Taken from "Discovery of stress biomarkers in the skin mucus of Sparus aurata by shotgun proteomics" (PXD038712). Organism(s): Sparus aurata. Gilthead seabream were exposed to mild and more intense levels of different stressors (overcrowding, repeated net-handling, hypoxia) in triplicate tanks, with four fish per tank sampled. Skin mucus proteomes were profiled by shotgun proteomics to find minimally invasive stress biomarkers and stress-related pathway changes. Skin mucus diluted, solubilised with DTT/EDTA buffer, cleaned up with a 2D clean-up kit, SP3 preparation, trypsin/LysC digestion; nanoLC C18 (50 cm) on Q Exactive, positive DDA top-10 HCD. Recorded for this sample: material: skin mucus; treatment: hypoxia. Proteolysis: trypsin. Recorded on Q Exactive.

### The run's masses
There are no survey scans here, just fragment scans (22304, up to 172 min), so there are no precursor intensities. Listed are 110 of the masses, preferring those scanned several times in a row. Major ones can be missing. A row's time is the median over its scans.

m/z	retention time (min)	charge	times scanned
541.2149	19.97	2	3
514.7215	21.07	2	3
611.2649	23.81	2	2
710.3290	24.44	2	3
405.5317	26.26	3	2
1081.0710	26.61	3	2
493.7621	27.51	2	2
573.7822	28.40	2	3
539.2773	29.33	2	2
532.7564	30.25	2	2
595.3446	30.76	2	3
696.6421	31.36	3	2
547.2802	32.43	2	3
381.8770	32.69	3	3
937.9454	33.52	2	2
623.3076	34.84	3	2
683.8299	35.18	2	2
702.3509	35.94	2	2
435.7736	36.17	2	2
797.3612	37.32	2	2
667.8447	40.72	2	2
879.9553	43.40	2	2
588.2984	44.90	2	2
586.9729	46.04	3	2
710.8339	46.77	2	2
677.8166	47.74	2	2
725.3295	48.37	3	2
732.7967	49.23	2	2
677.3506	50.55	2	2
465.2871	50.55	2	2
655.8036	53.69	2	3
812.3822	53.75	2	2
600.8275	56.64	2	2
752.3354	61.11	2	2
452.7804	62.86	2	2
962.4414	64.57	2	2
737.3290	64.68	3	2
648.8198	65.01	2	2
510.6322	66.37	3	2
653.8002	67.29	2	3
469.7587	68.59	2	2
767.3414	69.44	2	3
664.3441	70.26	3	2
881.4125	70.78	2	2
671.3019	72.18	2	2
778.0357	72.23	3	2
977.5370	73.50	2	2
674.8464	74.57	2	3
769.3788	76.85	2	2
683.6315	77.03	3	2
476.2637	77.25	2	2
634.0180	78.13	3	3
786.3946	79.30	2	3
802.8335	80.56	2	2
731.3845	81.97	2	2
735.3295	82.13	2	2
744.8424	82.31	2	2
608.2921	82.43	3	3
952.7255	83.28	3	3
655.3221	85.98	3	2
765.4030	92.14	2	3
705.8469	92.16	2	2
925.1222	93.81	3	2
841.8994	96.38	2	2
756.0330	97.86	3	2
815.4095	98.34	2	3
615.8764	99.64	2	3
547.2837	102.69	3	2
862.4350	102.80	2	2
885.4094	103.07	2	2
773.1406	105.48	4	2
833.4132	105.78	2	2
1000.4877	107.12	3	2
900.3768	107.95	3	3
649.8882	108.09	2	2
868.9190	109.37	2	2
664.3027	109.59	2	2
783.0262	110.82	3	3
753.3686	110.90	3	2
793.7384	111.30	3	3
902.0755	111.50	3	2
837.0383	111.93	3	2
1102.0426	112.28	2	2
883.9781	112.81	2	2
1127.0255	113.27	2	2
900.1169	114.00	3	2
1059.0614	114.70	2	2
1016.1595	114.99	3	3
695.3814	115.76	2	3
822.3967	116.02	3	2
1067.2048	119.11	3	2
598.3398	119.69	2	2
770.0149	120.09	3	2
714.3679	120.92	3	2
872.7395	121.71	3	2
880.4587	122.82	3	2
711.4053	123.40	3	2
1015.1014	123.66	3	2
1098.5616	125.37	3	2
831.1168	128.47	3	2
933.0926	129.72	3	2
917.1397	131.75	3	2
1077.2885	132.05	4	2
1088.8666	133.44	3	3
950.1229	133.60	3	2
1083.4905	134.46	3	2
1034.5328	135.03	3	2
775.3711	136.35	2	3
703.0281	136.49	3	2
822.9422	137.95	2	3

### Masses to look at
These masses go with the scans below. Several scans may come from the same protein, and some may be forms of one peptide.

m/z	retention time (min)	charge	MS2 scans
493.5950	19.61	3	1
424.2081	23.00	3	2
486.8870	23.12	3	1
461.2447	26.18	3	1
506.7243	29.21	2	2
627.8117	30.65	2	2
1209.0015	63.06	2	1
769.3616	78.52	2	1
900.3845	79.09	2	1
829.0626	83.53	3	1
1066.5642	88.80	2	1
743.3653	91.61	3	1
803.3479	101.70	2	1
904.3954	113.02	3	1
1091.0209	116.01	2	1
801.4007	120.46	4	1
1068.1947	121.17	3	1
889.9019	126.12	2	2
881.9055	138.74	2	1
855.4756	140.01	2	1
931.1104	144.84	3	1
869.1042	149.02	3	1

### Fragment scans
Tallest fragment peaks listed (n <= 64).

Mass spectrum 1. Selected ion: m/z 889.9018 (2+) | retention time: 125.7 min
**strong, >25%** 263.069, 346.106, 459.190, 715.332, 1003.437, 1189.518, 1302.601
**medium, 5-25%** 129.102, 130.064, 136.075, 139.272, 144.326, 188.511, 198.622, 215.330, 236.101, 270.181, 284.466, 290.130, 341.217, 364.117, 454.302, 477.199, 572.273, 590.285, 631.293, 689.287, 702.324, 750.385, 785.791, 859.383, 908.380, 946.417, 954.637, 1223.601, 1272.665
Fragment annotation:
715.332	y(5)
859.383	y(7) +GS
946.417	y(8) +S
1003.437	y(9) +G
1189.518	y(10) +W
1302.601	y(11) +L
263.069	b(2) +DM[Oxidation]
364.117	b(3) +T
477.199	b(4) +L
590.285	b(5) +L
346.106	b(3)-H2O
459.190	b(4)-H2O
572.273	b(5)-H2O
Candidates, best first:
#1 DM[Oxidation]TLLWGSGSPPC[Carbamidomethyl]WR (prob. 99%)
Source protein: Glutathione S-transferase rho (LOC115579343, A0A671U158)

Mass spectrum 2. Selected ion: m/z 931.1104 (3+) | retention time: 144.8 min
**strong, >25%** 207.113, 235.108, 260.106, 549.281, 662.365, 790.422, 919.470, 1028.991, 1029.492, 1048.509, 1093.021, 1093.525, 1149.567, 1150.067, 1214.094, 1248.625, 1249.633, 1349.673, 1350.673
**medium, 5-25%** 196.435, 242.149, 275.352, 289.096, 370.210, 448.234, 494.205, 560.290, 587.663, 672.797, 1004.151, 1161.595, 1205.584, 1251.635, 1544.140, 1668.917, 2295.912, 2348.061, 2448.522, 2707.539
Fragment annotation: no assignments
Candidates, best first: unidentified

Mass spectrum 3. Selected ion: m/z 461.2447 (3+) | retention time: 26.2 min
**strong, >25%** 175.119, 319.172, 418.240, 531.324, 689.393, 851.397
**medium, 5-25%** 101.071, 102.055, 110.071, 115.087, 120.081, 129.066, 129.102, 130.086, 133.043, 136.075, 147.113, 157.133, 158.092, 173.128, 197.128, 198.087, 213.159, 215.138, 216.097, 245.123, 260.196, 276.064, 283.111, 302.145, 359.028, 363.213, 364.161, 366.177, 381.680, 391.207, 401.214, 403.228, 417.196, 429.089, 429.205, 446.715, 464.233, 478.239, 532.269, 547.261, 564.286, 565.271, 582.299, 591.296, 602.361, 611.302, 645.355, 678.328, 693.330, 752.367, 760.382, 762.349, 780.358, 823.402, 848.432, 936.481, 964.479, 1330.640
Fragment annotation:
175.119	y(1) +R
319.172	y(3) +GS
418.240	y(4) +V
531.324	y(5) +I
602.361	y(6) +A
689.393	y(7) +S
391.207	b(3) +RSF
478.239	b(4) +S
565.271	b(5) +S
693.330	b(6) +Q
780.358	b(7) +S
851.397	b(8) +A
964.479	b(9) +I
158.092	y(1)-NH3
245.123	y(2)-NH3
302.145	y(3)-NH3
401.214	y(4)-NH3
547.261	b(5)-H2O
762.349	b(7)-H2O
381.680	b(7)-H2O^2+
417.196	b(8)-H2O^2+
363.213	a(3)
752.367	a(7)
823.402	a(8)
198.087	int SQ-H2O
213.159	int IV
216.097	int SQ
101.071	imm(Q)
120.081	imm(F)
Candidates, best first:
#1 RSFSSQSAIVGSR (prob. 99%)
Source protein: Keratin 5 (LOC115584555, A0A671UA90) (or a close relative)

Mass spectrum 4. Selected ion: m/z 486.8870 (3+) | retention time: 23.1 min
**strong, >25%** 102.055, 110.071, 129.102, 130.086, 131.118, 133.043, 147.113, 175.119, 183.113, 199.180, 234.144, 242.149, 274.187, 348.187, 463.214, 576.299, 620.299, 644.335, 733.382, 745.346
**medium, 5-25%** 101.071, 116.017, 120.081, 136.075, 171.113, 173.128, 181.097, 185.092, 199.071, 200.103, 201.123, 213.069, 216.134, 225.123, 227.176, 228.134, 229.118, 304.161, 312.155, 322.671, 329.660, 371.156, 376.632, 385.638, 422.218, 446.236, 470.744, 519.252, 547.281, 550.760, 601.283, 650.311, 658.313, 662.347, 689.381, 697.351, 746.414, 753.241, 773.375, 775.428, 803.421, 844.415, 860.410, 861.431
Fragment annotation:
147.113	y(1) +K
234.144	y(2) +S
348.187	y(3) +N
463.214	y(4) +D
576.299	y(5) +L
689.381	y(6) +I
803.421	y(7) +N
470.744	y(8)^2+ +H
550.760	y(9)^2+ +C[Carbamidomethyl]
601.283	y(10)^2+ +T
385.638	b(6)^2+
129.102	y(1)-H2O
130.086	y(1)-NH3
216.134	y(2)-H2O
753.241	b(6)-NH3
376.632	b(6)-H2O^2+
133.043	a(1)
110.071	imm(H)
Candidates, best first:
#1 C[Carbamidomethyl]PTC[Carbamidomethyl]HNILDNSK (prob. 99%)
Source protein: 5'-nucleotidase (NT5C3B, A0A671XPD1)

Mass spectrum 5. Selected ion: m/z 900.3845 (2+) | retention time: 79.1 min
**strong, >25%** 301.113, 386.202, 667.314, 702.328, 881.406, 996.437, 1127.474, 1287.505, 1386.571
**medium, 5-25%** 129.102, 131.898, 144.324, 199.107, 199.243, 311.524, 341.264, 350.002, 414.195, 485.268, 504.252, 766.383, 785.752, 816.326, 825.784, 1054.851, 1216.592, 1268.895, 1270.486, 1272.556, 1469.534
Fragment annotation:
504.252	y(5)
667.314	y(6) +Y
766.383	y(7) +V
881.406	y(8) +D
996.437	y(9) +D
1127.474	y(10) +M
1287.505	y(11) +C[Carbamidomethyl]
1386.571	y(12) +V
301.113	b(4)
414.195	b(5) +I
1270.486	y(11)-NH3
386.202	a(5)
Candidates, best first:
#1 AGDGIVC[Carbamidomethyl]MDDVYGGTNR (prob. 99%)
Source protein: Cystathionine gamma-lyase (CTH, A0A671Z3I2)

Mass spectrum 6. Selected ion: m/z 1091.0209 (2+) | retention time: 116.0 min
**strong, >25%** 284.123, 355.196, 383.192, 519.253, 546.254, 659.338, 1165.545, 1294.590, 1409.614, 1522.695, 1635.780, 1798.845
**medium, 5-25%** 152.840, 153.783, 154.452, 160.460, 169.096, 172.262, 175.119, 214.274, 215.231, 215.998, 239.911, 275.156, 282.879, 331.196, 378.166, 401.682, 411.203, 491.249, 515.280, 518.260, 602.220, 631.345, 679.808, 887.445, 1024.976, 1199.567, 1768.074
Fragment annotation: no assignments
Candidates, best first: no confident match

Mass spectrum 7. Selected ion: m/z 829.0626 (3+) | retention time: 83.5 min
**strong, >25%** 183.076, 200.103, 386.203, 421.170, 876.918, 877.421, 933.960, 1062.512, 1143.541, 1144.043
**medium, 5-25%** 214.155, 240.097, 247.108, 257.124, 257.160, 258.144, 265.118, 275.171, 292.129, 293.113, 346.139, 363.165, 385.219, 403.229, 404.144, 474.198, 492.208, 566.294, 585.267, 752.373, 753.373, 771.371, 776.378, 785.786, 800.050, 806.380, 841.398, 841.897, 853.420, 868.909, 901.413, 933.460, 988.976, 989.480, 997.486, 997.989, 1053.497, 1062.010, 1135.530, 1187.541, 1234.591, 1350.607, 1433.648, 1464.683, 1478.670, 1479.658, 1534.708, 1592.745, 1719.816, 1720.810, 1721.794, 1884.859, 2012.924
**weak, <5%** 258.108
Fragment annotation:
275.171	y(2) +QK
403.229	y(3) +Q
566.294	y(4) +Y
752.373	y(5) +W
853.420	y(6) +T
1053.497	y(8) +AE
841.398	y(14)^2+
876.918	y(15)^2+ +A
933.460	y(16)^2+ +I
997.486	y(17)^2+ +Q
1062.010	y(18)^2+ +E
1143.541	y(19)^2+ +Y
200.103	b(2) +AQ
363.165	b(3) +Y
492.208	b(4) +E
257.160	y(2)-H2O
258.144	y(2)-NH3
385.219	y(3)-H2O
386.203	y(3)-NH3
1592.745	y(13)-H2O
988.976	y(17)-NH3^2+
183.076	b(2)-NH3
346.139	b(3)-NH3
474.198	b(4)-H2O
240.097	int EQ-H2O
257.124	int QQ
258.108	int EQ
265.118	int YE-CO
292.129	int QY
293.113	int YE
421.170	int QYE
841.897	y(14)^2+ iso1
877.421	y(15)^2+ iso1
933.960	y(16)^2+ iso1
989.480	y(17)-NH3^2+ iso1
997.989	y(17)^2+ iso1
1144.043	y(19)^2+ iso1
Candidates, best first:
#1 AQYEQIAANSRAEAETWYQQK (prob. 99%)
Source protein: Keratin 5 (LOC115584555, A0A671UA90) (or a close relative)

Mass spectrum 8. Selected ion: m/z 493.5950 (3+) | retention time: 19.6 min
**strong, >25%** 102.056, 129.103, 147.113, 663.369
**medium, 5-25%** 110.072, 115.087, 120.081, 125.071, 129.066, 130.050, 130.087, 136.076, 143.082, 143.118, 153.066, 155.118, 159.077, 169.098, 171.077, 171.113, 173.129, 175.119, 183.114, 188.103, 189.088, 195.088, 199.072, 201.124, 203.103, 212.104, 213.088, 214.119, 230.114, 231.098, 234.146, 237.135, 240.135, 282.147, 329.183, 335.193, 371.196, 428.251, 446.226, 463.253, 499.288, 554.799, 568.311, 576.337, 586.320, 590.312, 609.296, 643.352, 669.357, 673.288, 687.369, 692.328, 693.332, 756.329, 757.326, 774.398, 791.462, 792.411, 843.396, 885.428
Fragment annotation:
147.113	y(1) +K
234.146	y(2) +S
335.193	y(3) +T
463.253	y(4) +Q
576.337	y(5) +L
663.369	y(6) +S
792.411	y(7) +E
428.251	b(4)
499.288	b(5) +A
586.320	b(6) +S
687.369	b(7) +T
129.103	y(1)-H2O
130.087	y(1)-NH3
446.226	y(4)-NH3
774.398	y(7)-H2O
240.135	b(2)-H2O
568.311	b(6)-H2O
669.357	b(7)-H2O
885.428	b(9)-H2O
212.104	int AAS-H2O
230.114	int AAS
329.183	int SLQ
371.196	int EVAA
102.056	imm(E)
Candidates, best first:
#1 KEVAASTESLQTSK (prob. 99%)
Source protein: Keratin 15 (krt94, A0A671TYG0) (or a close relative)

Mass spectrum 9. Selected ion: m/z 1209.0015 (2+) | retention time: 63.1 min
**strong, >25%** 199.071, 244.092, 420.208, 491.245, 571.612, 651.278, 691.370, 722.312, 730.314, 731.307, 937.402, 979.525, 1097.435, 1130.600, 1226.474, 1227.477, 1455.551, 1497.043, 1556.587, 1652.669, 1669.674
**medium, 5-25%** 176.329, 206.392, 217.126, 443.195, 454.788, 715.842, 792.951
Fragment annotation:
420.208	y(4)
491.245	y(5) +A
651.278	y(6) +C[Carbamidomethyl]
722.312	y(7) +A
937.402	y(9) +TN
1097.435	y(10) +C[Carbamidomethyl]
1226.474	y(11) +E
1455.551	y(13) +ND
1556.587	y(14) +T
1669.674	y(15) +L
244.092	b(2) +EN
730.314	b(6)-H2O
1227.477	y(11) iso1
Candidates, best first:
#1 ENLNNYLTNDEC[Carbamidomethyl]TNAC[Carbamidomethyl]AGSEK (prob. 99%)
Source protein: Serine peptidase inhibitor, Kunitz type 1 a (spint1a, A0A671XD07)

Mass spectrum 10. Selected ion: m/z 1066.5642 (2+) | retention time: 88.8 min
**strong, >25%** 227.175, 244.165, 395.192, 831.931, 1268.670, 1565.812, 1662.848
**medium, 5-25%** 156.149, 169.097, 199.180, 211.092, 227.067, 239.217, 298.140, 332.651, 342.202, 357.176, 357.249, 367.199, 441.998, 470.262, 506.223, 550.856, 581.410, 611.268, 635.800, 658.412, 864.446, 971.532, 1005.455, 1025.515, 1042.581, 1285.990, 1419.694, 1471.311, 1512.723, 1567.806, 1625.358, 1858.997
Fragment annotation:
244.165	y(2) +PK
357.249	y(3) +L
658.412	y(6) +VTT
971.532	y(9) +PTD
1042.581	y(10) +A
1268.670	y(12) +PE
1565.812	y(15) +PAE
1662.848	y(16) +P
831.931	y(16)^2+
227.175	b(2) +LL
342.202	b(3) +D
470.262	b(4) +Q
864.446	b(8)
199.180	a(2)
169.097	int PA
298.140	int PAE
357.176	int LDQ
395.192	int PPAE
611.268	int PEAPTD
Candidates, best first:
#1 LLDQPPAEPEAPTDVTTLPK (prob. 99%)
Source protein: Thymopoietin b (TMPO, A0A671VAU6)

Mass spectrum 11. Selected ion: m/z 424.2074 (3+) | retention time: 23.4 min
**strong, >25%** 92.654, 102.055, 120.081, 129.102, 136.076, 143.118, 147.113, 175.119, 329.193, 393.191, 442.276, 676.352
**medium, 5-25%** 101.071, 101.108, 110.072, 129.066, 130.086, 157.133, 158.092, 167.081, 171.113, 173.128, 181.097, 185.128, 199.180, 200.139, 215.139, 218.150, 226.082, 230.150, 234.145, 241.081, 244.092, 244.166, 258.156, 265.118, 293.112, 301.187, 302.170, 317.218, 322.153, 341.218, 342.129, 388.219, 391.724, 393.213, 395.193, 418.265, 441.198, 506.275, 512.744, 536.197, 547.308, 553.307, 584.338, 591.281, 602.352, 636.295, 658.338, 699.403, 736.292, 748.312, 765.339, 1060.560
Fragment annotation:
175.119	y(1) +R
322.153	y(2) +M[Oxidation]
393.191	y(3) +A
506.275	y(4) +L
230.150	b(2) +TK
393.213	b(3) +Y
636.295	b(5) +EN
765.339	b(6) +E
158.092	y(1)-NH3
258.156	y(2)-CH4SO
329.193	y(3)-CH4SO
442.276	y(4)-CH4SO
748.312	b(6)-NH3
536.197	int YENE
101.108	imm(K)
102.055	imm(E)
136.076	imm(Y)
Candidates, best first:
#1 TKYENELAM[Oxidation]R (prob. 99%)
Source protein: Keratin 15 (krt94, A0A671TYG0) (or a close relative)

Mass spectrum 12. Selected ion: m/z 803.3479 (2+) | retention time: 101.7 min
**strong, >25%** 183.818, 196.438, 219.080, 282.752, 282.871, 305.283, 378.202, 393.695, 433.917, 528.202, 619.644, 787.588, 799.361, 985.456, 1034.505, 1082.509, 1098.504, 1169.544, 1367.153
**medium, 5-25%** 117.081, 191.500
Fragment annotation:
799.361	y(7)
985.456	y(9) +SV
1082.509	y(10) +P
1169.544	y(11) +S
219.080	b(2) +MS
Candidates, best first:
#1 MSM[Oxidation]ASPSVGSMFMAR (prob. 75%)
#2 M[Oxidation]SMASPSVGSMFMAR (prob. 10%)
Source protein: Keratin 5 (LOC115584555, A0A671UA90) (or a close relative)

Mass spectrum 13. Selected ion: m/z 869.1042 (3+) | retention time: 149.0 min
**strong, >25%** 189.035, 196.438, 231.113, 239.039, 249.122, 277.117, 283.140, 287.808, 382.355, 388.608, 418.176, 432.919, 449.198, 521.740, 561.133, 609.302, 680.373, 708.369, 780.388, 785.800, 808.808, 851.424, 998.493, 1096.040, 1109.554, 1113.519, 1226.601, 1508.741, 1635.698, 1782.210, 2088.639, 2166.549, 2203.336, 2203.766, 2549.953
Fragment annotation:
780.388	y(6)
851.424	y(7) +A
1113.519	y(9) +DF
1226.601	y(10) +I
1508.741	y(13) +PGQ
277.117	b(2) +EF
998.493	b(8)
249.122	a(2)
283.140	int PGQ
609.302	int PPWLD
708.369	int PPWLDV
Candidates, best first:
#1 EFIPPWLDVPGQIDFAAEEYLR (prob. 90%)
Source protein: Cytosolic phospholipase A2 gamma-like (LOC115595921, A0A671V3Z8)

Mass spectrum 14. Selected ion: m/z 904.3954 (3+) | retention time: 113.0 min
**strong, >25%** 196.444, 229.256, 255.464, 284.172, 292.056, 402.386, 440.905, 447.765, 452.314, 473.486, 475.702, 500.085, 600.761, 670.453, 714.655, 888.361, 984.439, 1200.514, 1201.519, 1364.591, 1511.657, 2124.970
Fragment annotation:
284.172	y(2) +HK
1200.514	y(10)
600.761	y(10)^2+
1364.591	b(13)
1511.657	b(14) +F
1201.519	y(10) iso1
Candidates, best first:
#1 [Acetyl]-ADVLDLHEAGGEDFPMDEDESIHK (prob. 60%)
#2 another sequence or form (prob. 40%)
Source protein: a variant or close relative of RNA-binding protein 8A (RBM8A, A0A671W9X2), if the peptide is right

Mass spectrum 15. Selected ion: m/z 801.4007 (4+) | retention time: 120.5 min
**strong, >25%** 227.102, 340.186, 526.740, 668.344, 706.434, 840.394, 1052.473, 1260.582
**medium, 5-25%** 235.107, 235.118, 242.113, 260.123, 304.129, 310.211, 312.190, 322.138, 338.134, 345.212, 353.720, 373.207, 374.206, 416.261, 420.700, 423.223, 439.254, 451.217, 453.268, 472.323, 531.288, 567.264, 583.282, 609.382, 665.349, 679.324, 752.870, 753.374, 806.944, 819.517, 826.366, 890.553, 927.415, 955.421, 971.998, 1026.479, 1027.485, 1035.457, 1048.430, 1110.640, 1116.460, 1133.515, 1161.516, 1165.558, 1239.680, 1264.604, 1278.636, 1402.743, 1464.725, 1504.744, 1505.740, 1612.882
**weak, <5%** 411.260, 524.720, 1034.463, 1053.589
Fragment annotation:
416.261	y(3) +LQR
531.288	y(4) +D
668.344	y(5) +H
840.394	y(7) +GD
420.700	y(7)^2+
955.421	y(8) +D
1052.473	y(9) +P
526.740	y(9)^2+
1165.558	y(10) +L
583.282	y(10)^2+
1278.636	y(11) +I
1504.744	y(13) +PE
752.870	y(13)^2+
971.998	y(17)^2+
235.107	b(2) +YA
322.138	b(3) +S
1048.430	b(9)
524.720	b(9)^2+
1161.516	b(10) +I
1260.582	b(11) +V
679.324	b(12)^2+ +P
1034.463	y(9)-H2O
304.129	b(3)-H2O
1133.515	a(10)
227.102	int EP
310.211	int IVP
340.186	int PEI
439.254	int PIVE
453.268	int PEIL
665.349	int PIVEPE
753.374	y(13)^2+ iso1
1035.457	y(9)-H2O iso1
1505.740	y(13) iso1
Candidates, best first:
#1 YASIC[Carbamidomethyl]QMHGIVPIVEPEILPDGDHDLQR (prob. 99%)
Source protein: Fructose-bisphosphate aldolase (ALDOA, A0A671VEZ0)

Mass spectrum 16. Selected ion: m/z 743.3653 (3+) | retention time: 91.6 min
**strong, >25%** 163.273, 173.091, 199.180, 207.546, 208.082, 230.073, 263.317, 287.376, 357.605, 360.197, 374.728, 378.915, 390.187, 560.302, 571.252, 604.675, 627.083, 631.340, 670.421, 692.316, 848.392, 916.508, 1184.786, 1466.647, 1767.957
Fragment annotation:
560.302	y(5)
631.340	y(6) +A
916.508	y(9) +ATI
173.091	b(2) +TA
692.316	b(13)^2+
1466.647	b(14)-H2O
Candidates, best first:
#1 TAPSARDYSAYEATIADLQGK (prob. 90%)
Source protein: Keratin 15 (krt94, A0A671TYG0) (or a close relative)

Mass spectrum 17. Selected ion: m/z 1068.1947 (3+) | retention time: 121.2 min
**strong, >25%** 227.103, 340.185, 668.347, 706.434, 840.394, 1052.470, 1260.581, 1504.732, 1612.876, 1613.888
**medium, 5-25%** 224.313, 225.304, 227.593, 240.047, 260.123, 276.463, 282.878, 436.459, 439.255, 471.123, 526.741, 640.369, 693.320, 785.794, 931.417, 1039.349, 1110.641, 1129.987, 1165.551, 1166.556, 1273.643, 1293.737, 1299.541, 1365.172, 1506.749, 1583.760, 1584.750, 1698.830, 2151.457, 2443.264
The same neutral mass as scan 15, at another charge. Shared peaks include that scan's b(11), y(5), y(7), y(9), y(9)^2+, y(10) and y(13).
Fragment annotation:
668.347	y(5)
840.394	y(7) +GD
1052.470	y(9) +PD
526.741	y(9)^2+
1165.551	y(10) +L
1504.732	y(13) +PEI
1260.581	b(11)
1698.830	b(15)
340.185	int PEI
439.255	int PIVE
1166.556	y(10) iso1
Candidates, best first:
#1 YASIC[Carbamidomethyl]QMHGIVPIVEPEILPDGDHDLQR (prob. 60%)
#2 another sequence or form (prob. 40%)
Source protein: Fructose-bisphosphate aldolase (ALDOA, A0A671VEZ0), if the peptide is right

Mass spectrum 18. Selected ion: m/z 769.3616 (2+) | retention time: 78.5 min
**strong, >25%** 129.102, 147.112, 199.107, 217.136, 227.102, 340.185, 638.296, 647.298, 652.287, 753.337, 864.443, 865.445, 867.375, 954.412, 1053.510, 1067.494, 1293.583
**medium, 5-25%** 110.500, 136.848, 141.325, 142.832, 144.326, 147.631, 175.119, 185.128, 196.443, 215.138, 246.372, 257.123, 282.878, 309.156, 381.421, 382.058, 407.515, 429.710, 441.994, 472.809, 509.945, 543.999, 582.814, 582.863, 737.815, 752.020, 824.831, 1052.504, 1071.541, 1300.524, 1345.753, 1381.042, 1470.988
Fragment annotation:
175.119	y(1) +R
652.287	y(5)
753.337	y(6) +T
867.375	y(7) +N
954.412	y(8) +S
1067.494	y(9) +L
1293.583	y(11) +PE
647.298	y(11)^2+
638.296	y(11)-H2O^2+
217.136	a(2)
340.185	int IPE
Candidates, best first:
#1 MIPELSNTSVC[Carbamidomethyl]MR (prob. 99%)
Source protein: 5'-nucleotidase (NT5C3B, A0A671XPD1)

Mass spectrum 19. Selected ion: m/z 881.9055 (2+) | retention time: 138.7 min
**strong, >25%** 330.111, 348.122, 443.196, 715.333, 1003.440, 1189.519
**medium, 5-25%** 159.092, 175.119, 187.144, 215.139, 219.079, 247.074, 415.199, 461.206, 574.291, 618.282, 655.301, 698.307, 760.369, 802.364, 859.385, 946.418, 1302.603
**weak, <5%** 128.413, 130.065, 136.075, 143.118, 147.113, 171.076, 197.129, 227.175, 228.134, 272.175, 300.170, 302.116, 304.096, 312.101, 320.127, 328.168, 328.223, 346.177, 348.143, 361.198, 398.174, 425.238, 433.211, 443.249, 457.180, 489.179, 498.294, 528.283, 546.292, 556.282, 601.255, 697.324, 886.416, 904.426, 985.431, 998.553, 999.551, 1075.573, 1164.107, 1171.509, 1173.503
Against scan 1, the neutral mass is about 15.99 Da lighter. The peaks in common include scan 1's y(5), y(7), y(8), y(9), y(10) and y(11). Moved by the same mass: scan 1's b(2) to 247.074, b(3) to 348.122, b(4) to 461.206, b(5) to 574.291.
Fragment annotation:
175.119	y(1) +R
361.198	y(2) +W
618.282	y(4) +PC[Carbamidomethyl]
715.333	y(5) +P
802.364	y(6) +S
859.385	y(7) +G
946.418	y(8) +S
1003.440	y(9) +G
1189.519	y(10) +W
1302.603	y(11) +L
247.074	b(2) +DM
348.122	b(3) +T
461.206	b(4) +L
574.291	b(5) +L
760.369	b(6) +W
904.426	b(8) +GS
601.255	y(4)-NH3
698.307	y(5)-NH3
985.431	y(9)-H2O
1171.509	y(10)-H2O
330.111	b(3)-H2O
443.196	b(4)-H2O
556.282	b(5)-H2O
886.416	b(8)-H2O
219.079	a(2)
320.127	a(3)
433.211	a(4)
546.292	a(5)
187.144	int TL-CO
197.129	int TL-H2O
215.139	int TL
227.175	int LL
272.175	int LW-CO
300.170	int LW
328.168	int MTL-H2O
328.223	int TLL
346.177	int MTL
159.092	imm(W)
Candidates, best first:
#1 DMTLLWGSGSPPC[Carbamidomethyl]WR (prob. 99%)
Source protein: Glutathione S-transferase rho (LOC115579343, A0A671U158)

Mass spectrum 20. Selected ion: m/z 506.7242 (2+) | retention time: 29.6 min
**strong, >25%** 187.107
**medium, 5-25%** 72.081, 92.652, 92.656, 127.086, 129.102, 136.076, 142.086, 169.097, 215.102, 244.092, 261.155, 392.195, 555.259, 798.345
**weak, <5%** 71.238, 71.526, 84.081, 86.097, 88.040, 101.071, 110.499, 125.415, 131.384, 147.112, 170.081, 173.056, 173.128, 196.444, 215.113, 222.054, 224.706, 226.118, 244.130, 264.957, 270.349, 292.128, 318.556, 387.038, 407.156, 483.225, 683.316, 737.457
Fragment annotation:
147.112	y(1) +K
261.155	y(2) +N
392.195	y(3) +M
555.259	y(4) +Y
683.316	y(6) +GA
798.345	y(7) +D
215.102	b(2) +DV
129.102	y(1)-H2O
244.130	y(2)-NH3
88.040	a(1)
187.107	a(2)
173.056	int DG
244.092	int DGA
292.128	int GAY
407.156	int DGAY
72.081	imm(V)
84.081	imm(K-NH3)
136.076	imm(Y)
Candidates, best first:
#1 DVDGAYMNK (prob. 99%)
Source protein: Keratin 5 (LOC115584555, A0A671UA90) (or a close relative)

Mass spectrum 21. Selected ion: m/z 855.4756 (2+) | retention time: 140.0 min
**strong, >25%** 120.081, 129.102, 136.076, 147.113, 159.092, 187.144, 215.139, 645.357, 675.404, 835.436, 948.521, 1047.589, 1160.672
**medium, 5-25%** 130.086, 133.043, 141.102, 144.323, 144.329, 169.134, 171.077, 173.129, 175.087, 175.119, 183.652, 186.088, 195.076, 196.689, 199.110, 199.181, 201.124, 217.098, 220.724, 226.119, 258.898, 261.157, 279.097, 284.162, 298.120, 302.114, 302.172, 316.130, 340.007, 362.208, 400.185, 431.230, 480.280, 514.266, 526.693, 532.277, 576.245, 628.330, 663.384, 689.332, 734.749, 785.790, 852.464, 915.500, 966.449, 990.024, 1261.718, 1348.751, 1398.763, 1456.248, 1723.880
Fragment annotation:
147.113	y(1) +K
675.404	y(7)
835.436	y(8) +C[Carbamidomethyl]
948.521	y(9) +L
1047.589	y(10) +V
1160.672	y(11) +I
1261.718	y(12) +T
1348.751	y(13) +S
215.139	b(2) +TL
362.208	b(3) +F
129.102	y(1)-H2O
130.086	y(1)-NH3
431.230	b(4)-H2O
532.277	b(5)-H2O
645.357	b(6)-H2O
187.144	a(2)
284.162	int STI-H2O
302.172	int STI
120.081	imm(F)
133.043	imm(C(cam))
Candidates, best first:
#1 TLFSTIVLC[Carbamidomethyl]GGSTLIK (prob. 99%)
Source protein: Actin related protein 1B (ACTR1A, A0A671VYM3)

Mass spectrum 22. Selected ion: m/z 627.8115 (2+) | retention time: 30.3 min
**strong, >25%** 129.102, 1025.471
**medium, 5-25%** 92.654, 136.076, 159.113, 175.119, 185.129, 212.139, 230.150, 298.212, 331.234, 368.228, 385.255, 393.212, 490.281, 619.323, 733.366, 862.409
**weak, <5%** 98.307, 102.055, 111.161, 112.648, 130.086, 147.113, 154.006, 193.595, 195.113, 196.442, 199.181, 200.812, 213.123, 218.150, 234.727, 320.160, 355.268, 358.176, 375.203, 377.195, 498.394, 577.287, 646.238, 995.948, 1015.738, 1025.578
Compared with scan 11, this peptide measures about 15.99 Da lighter. Shared peaks include that scan's b(2), b(3) and y(1). Moved by the same mass: scan 11's y(3) to 377.195, y(4) to 490.281.
Fragment annotation:
175.119	y(1) +R
377.195	y(3) +AM
490.281	y(4) +L
619.323	y(5) +E
733.366	y(6) +N
862.409	y(7) +E
1025.471	y(8) +Y
577.287	y(9)^2+ +K
230.150	b(2) +TK
393.212	b(3) +Y
212.139	b(2)-H2O
213.123	b(2)-NH3
375.203	b(3)-H2O
185.129	int LA
102.055	imm(E)
136.076	imm(Y)
Candidates, best first:
#1 TKYENELAMR (prob. 99%)
Source protein: Keratin 15 (krt94, A0A671TYG0) (or a close relative)

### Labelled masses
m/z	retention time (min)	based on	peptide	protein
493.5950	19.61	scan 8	KEVAASTESLQTSK	krt94 (or a close relative)
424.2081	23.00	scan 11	TKYENELAM[Oxidation]R	krt94 (or a close relative)
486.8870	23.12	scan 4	C[Carbamidomethyl]PTC[Carbamidomethyl]HNILDNSK	NT5C3B
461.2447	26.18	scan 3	RSFSSQSAIVGSR	Keratin 5 (A0A671UA90) (or a close relative)
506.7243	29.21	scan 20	DVDGAYMNK	Keratin 5 (A0A671UA90) (or a close relative)
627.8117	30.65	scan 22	TKYENELAMR	krt94 (or a close relative)
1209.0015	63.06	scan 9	ENLNNYLTNDEC[Carbamidomethyl]TNAC[Carbamidomethyl]AGSEK	spint1a
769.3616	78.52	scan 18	MIPELSNTSVC[Carbamidomethyl]MR	NT5C3B
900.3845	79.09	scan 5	AGDGIVC[Carbamidomethyl]MDDVYGGTNR	CTH
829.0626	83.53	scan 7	AQYEQIAANSRAEAETWYQQK	Keratin 5 (A0A671UA90) (or a close relative)
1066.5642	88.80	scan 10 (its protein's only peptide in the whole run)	LLDQPPAEPEAPTDVTTLPK	TMPO (rests on one peptide)
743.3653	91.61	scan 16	TAPSARDYSAYEATIADLQGK	krt94 (or a close relative)
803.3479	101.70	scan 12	MSM[Oxidation]ASPSVGSMFMAR (site uncertain)	Keratin 5 (A0A671UA90) (or a close relative)
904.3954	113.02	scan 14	[Acetyl]-ADVLDLHEAGGEDFPMDEDESIHK (uncertain)	a variant or close relative of RBM8A, if the peptide is right
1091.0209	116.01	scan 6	unknown	-
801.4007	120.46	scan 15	YASIC[Carbamidomethyl]QMHGIVPIVEPEILPDGDHDLQR	ALDOA
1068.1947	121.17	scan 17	YASIC[Carbamidomethyl]QMHGIVPIVEPEILPDGDHDLQR (uncertain)	ALDOA, if the peptide is right
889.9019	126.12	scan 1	DM[Oxidation]TLLWGSGSPPC[Carbamidomethyl]WR	Glutathione S-transferase rho (A0A671U158)
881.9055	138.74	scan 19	DMTLLWGSGSPPC[Carbamidomethyl]WR	Glutathione S-transferase rho (A0A671U158)
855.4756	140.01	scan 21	TLFSTIVLC[Carbamidomethyl]GGSTLIK	ACTR1A
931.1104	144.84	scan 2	unknown	-
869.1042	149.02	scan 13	EFIPPWLDVPGQIDFAAEEYLR	Cytosolic phospholipase A2 gamma-like (A0A671V3Z8)

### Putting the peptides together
- Scans 3, 7, 12 and 20: 4 peptides of Keratin 5 (LOC115584555, A0A671UA90). These scans cover residues 45-72, 266-274 and 332-352 of its 561 residues.
- Scans 4 and 18: 2 peptides of 5'-nucleotidase (NT5C3B, A0A671XPD1). These scans cover residues 8-20 and 60-71 of its 296 residues.
- Scans 8, 11, 16 and 22: 3 peptides of Keratin 15 (krt94, A0A671TYG0). These scans cover residues 154-174, 201-210 and 314-327 of its 457 residues.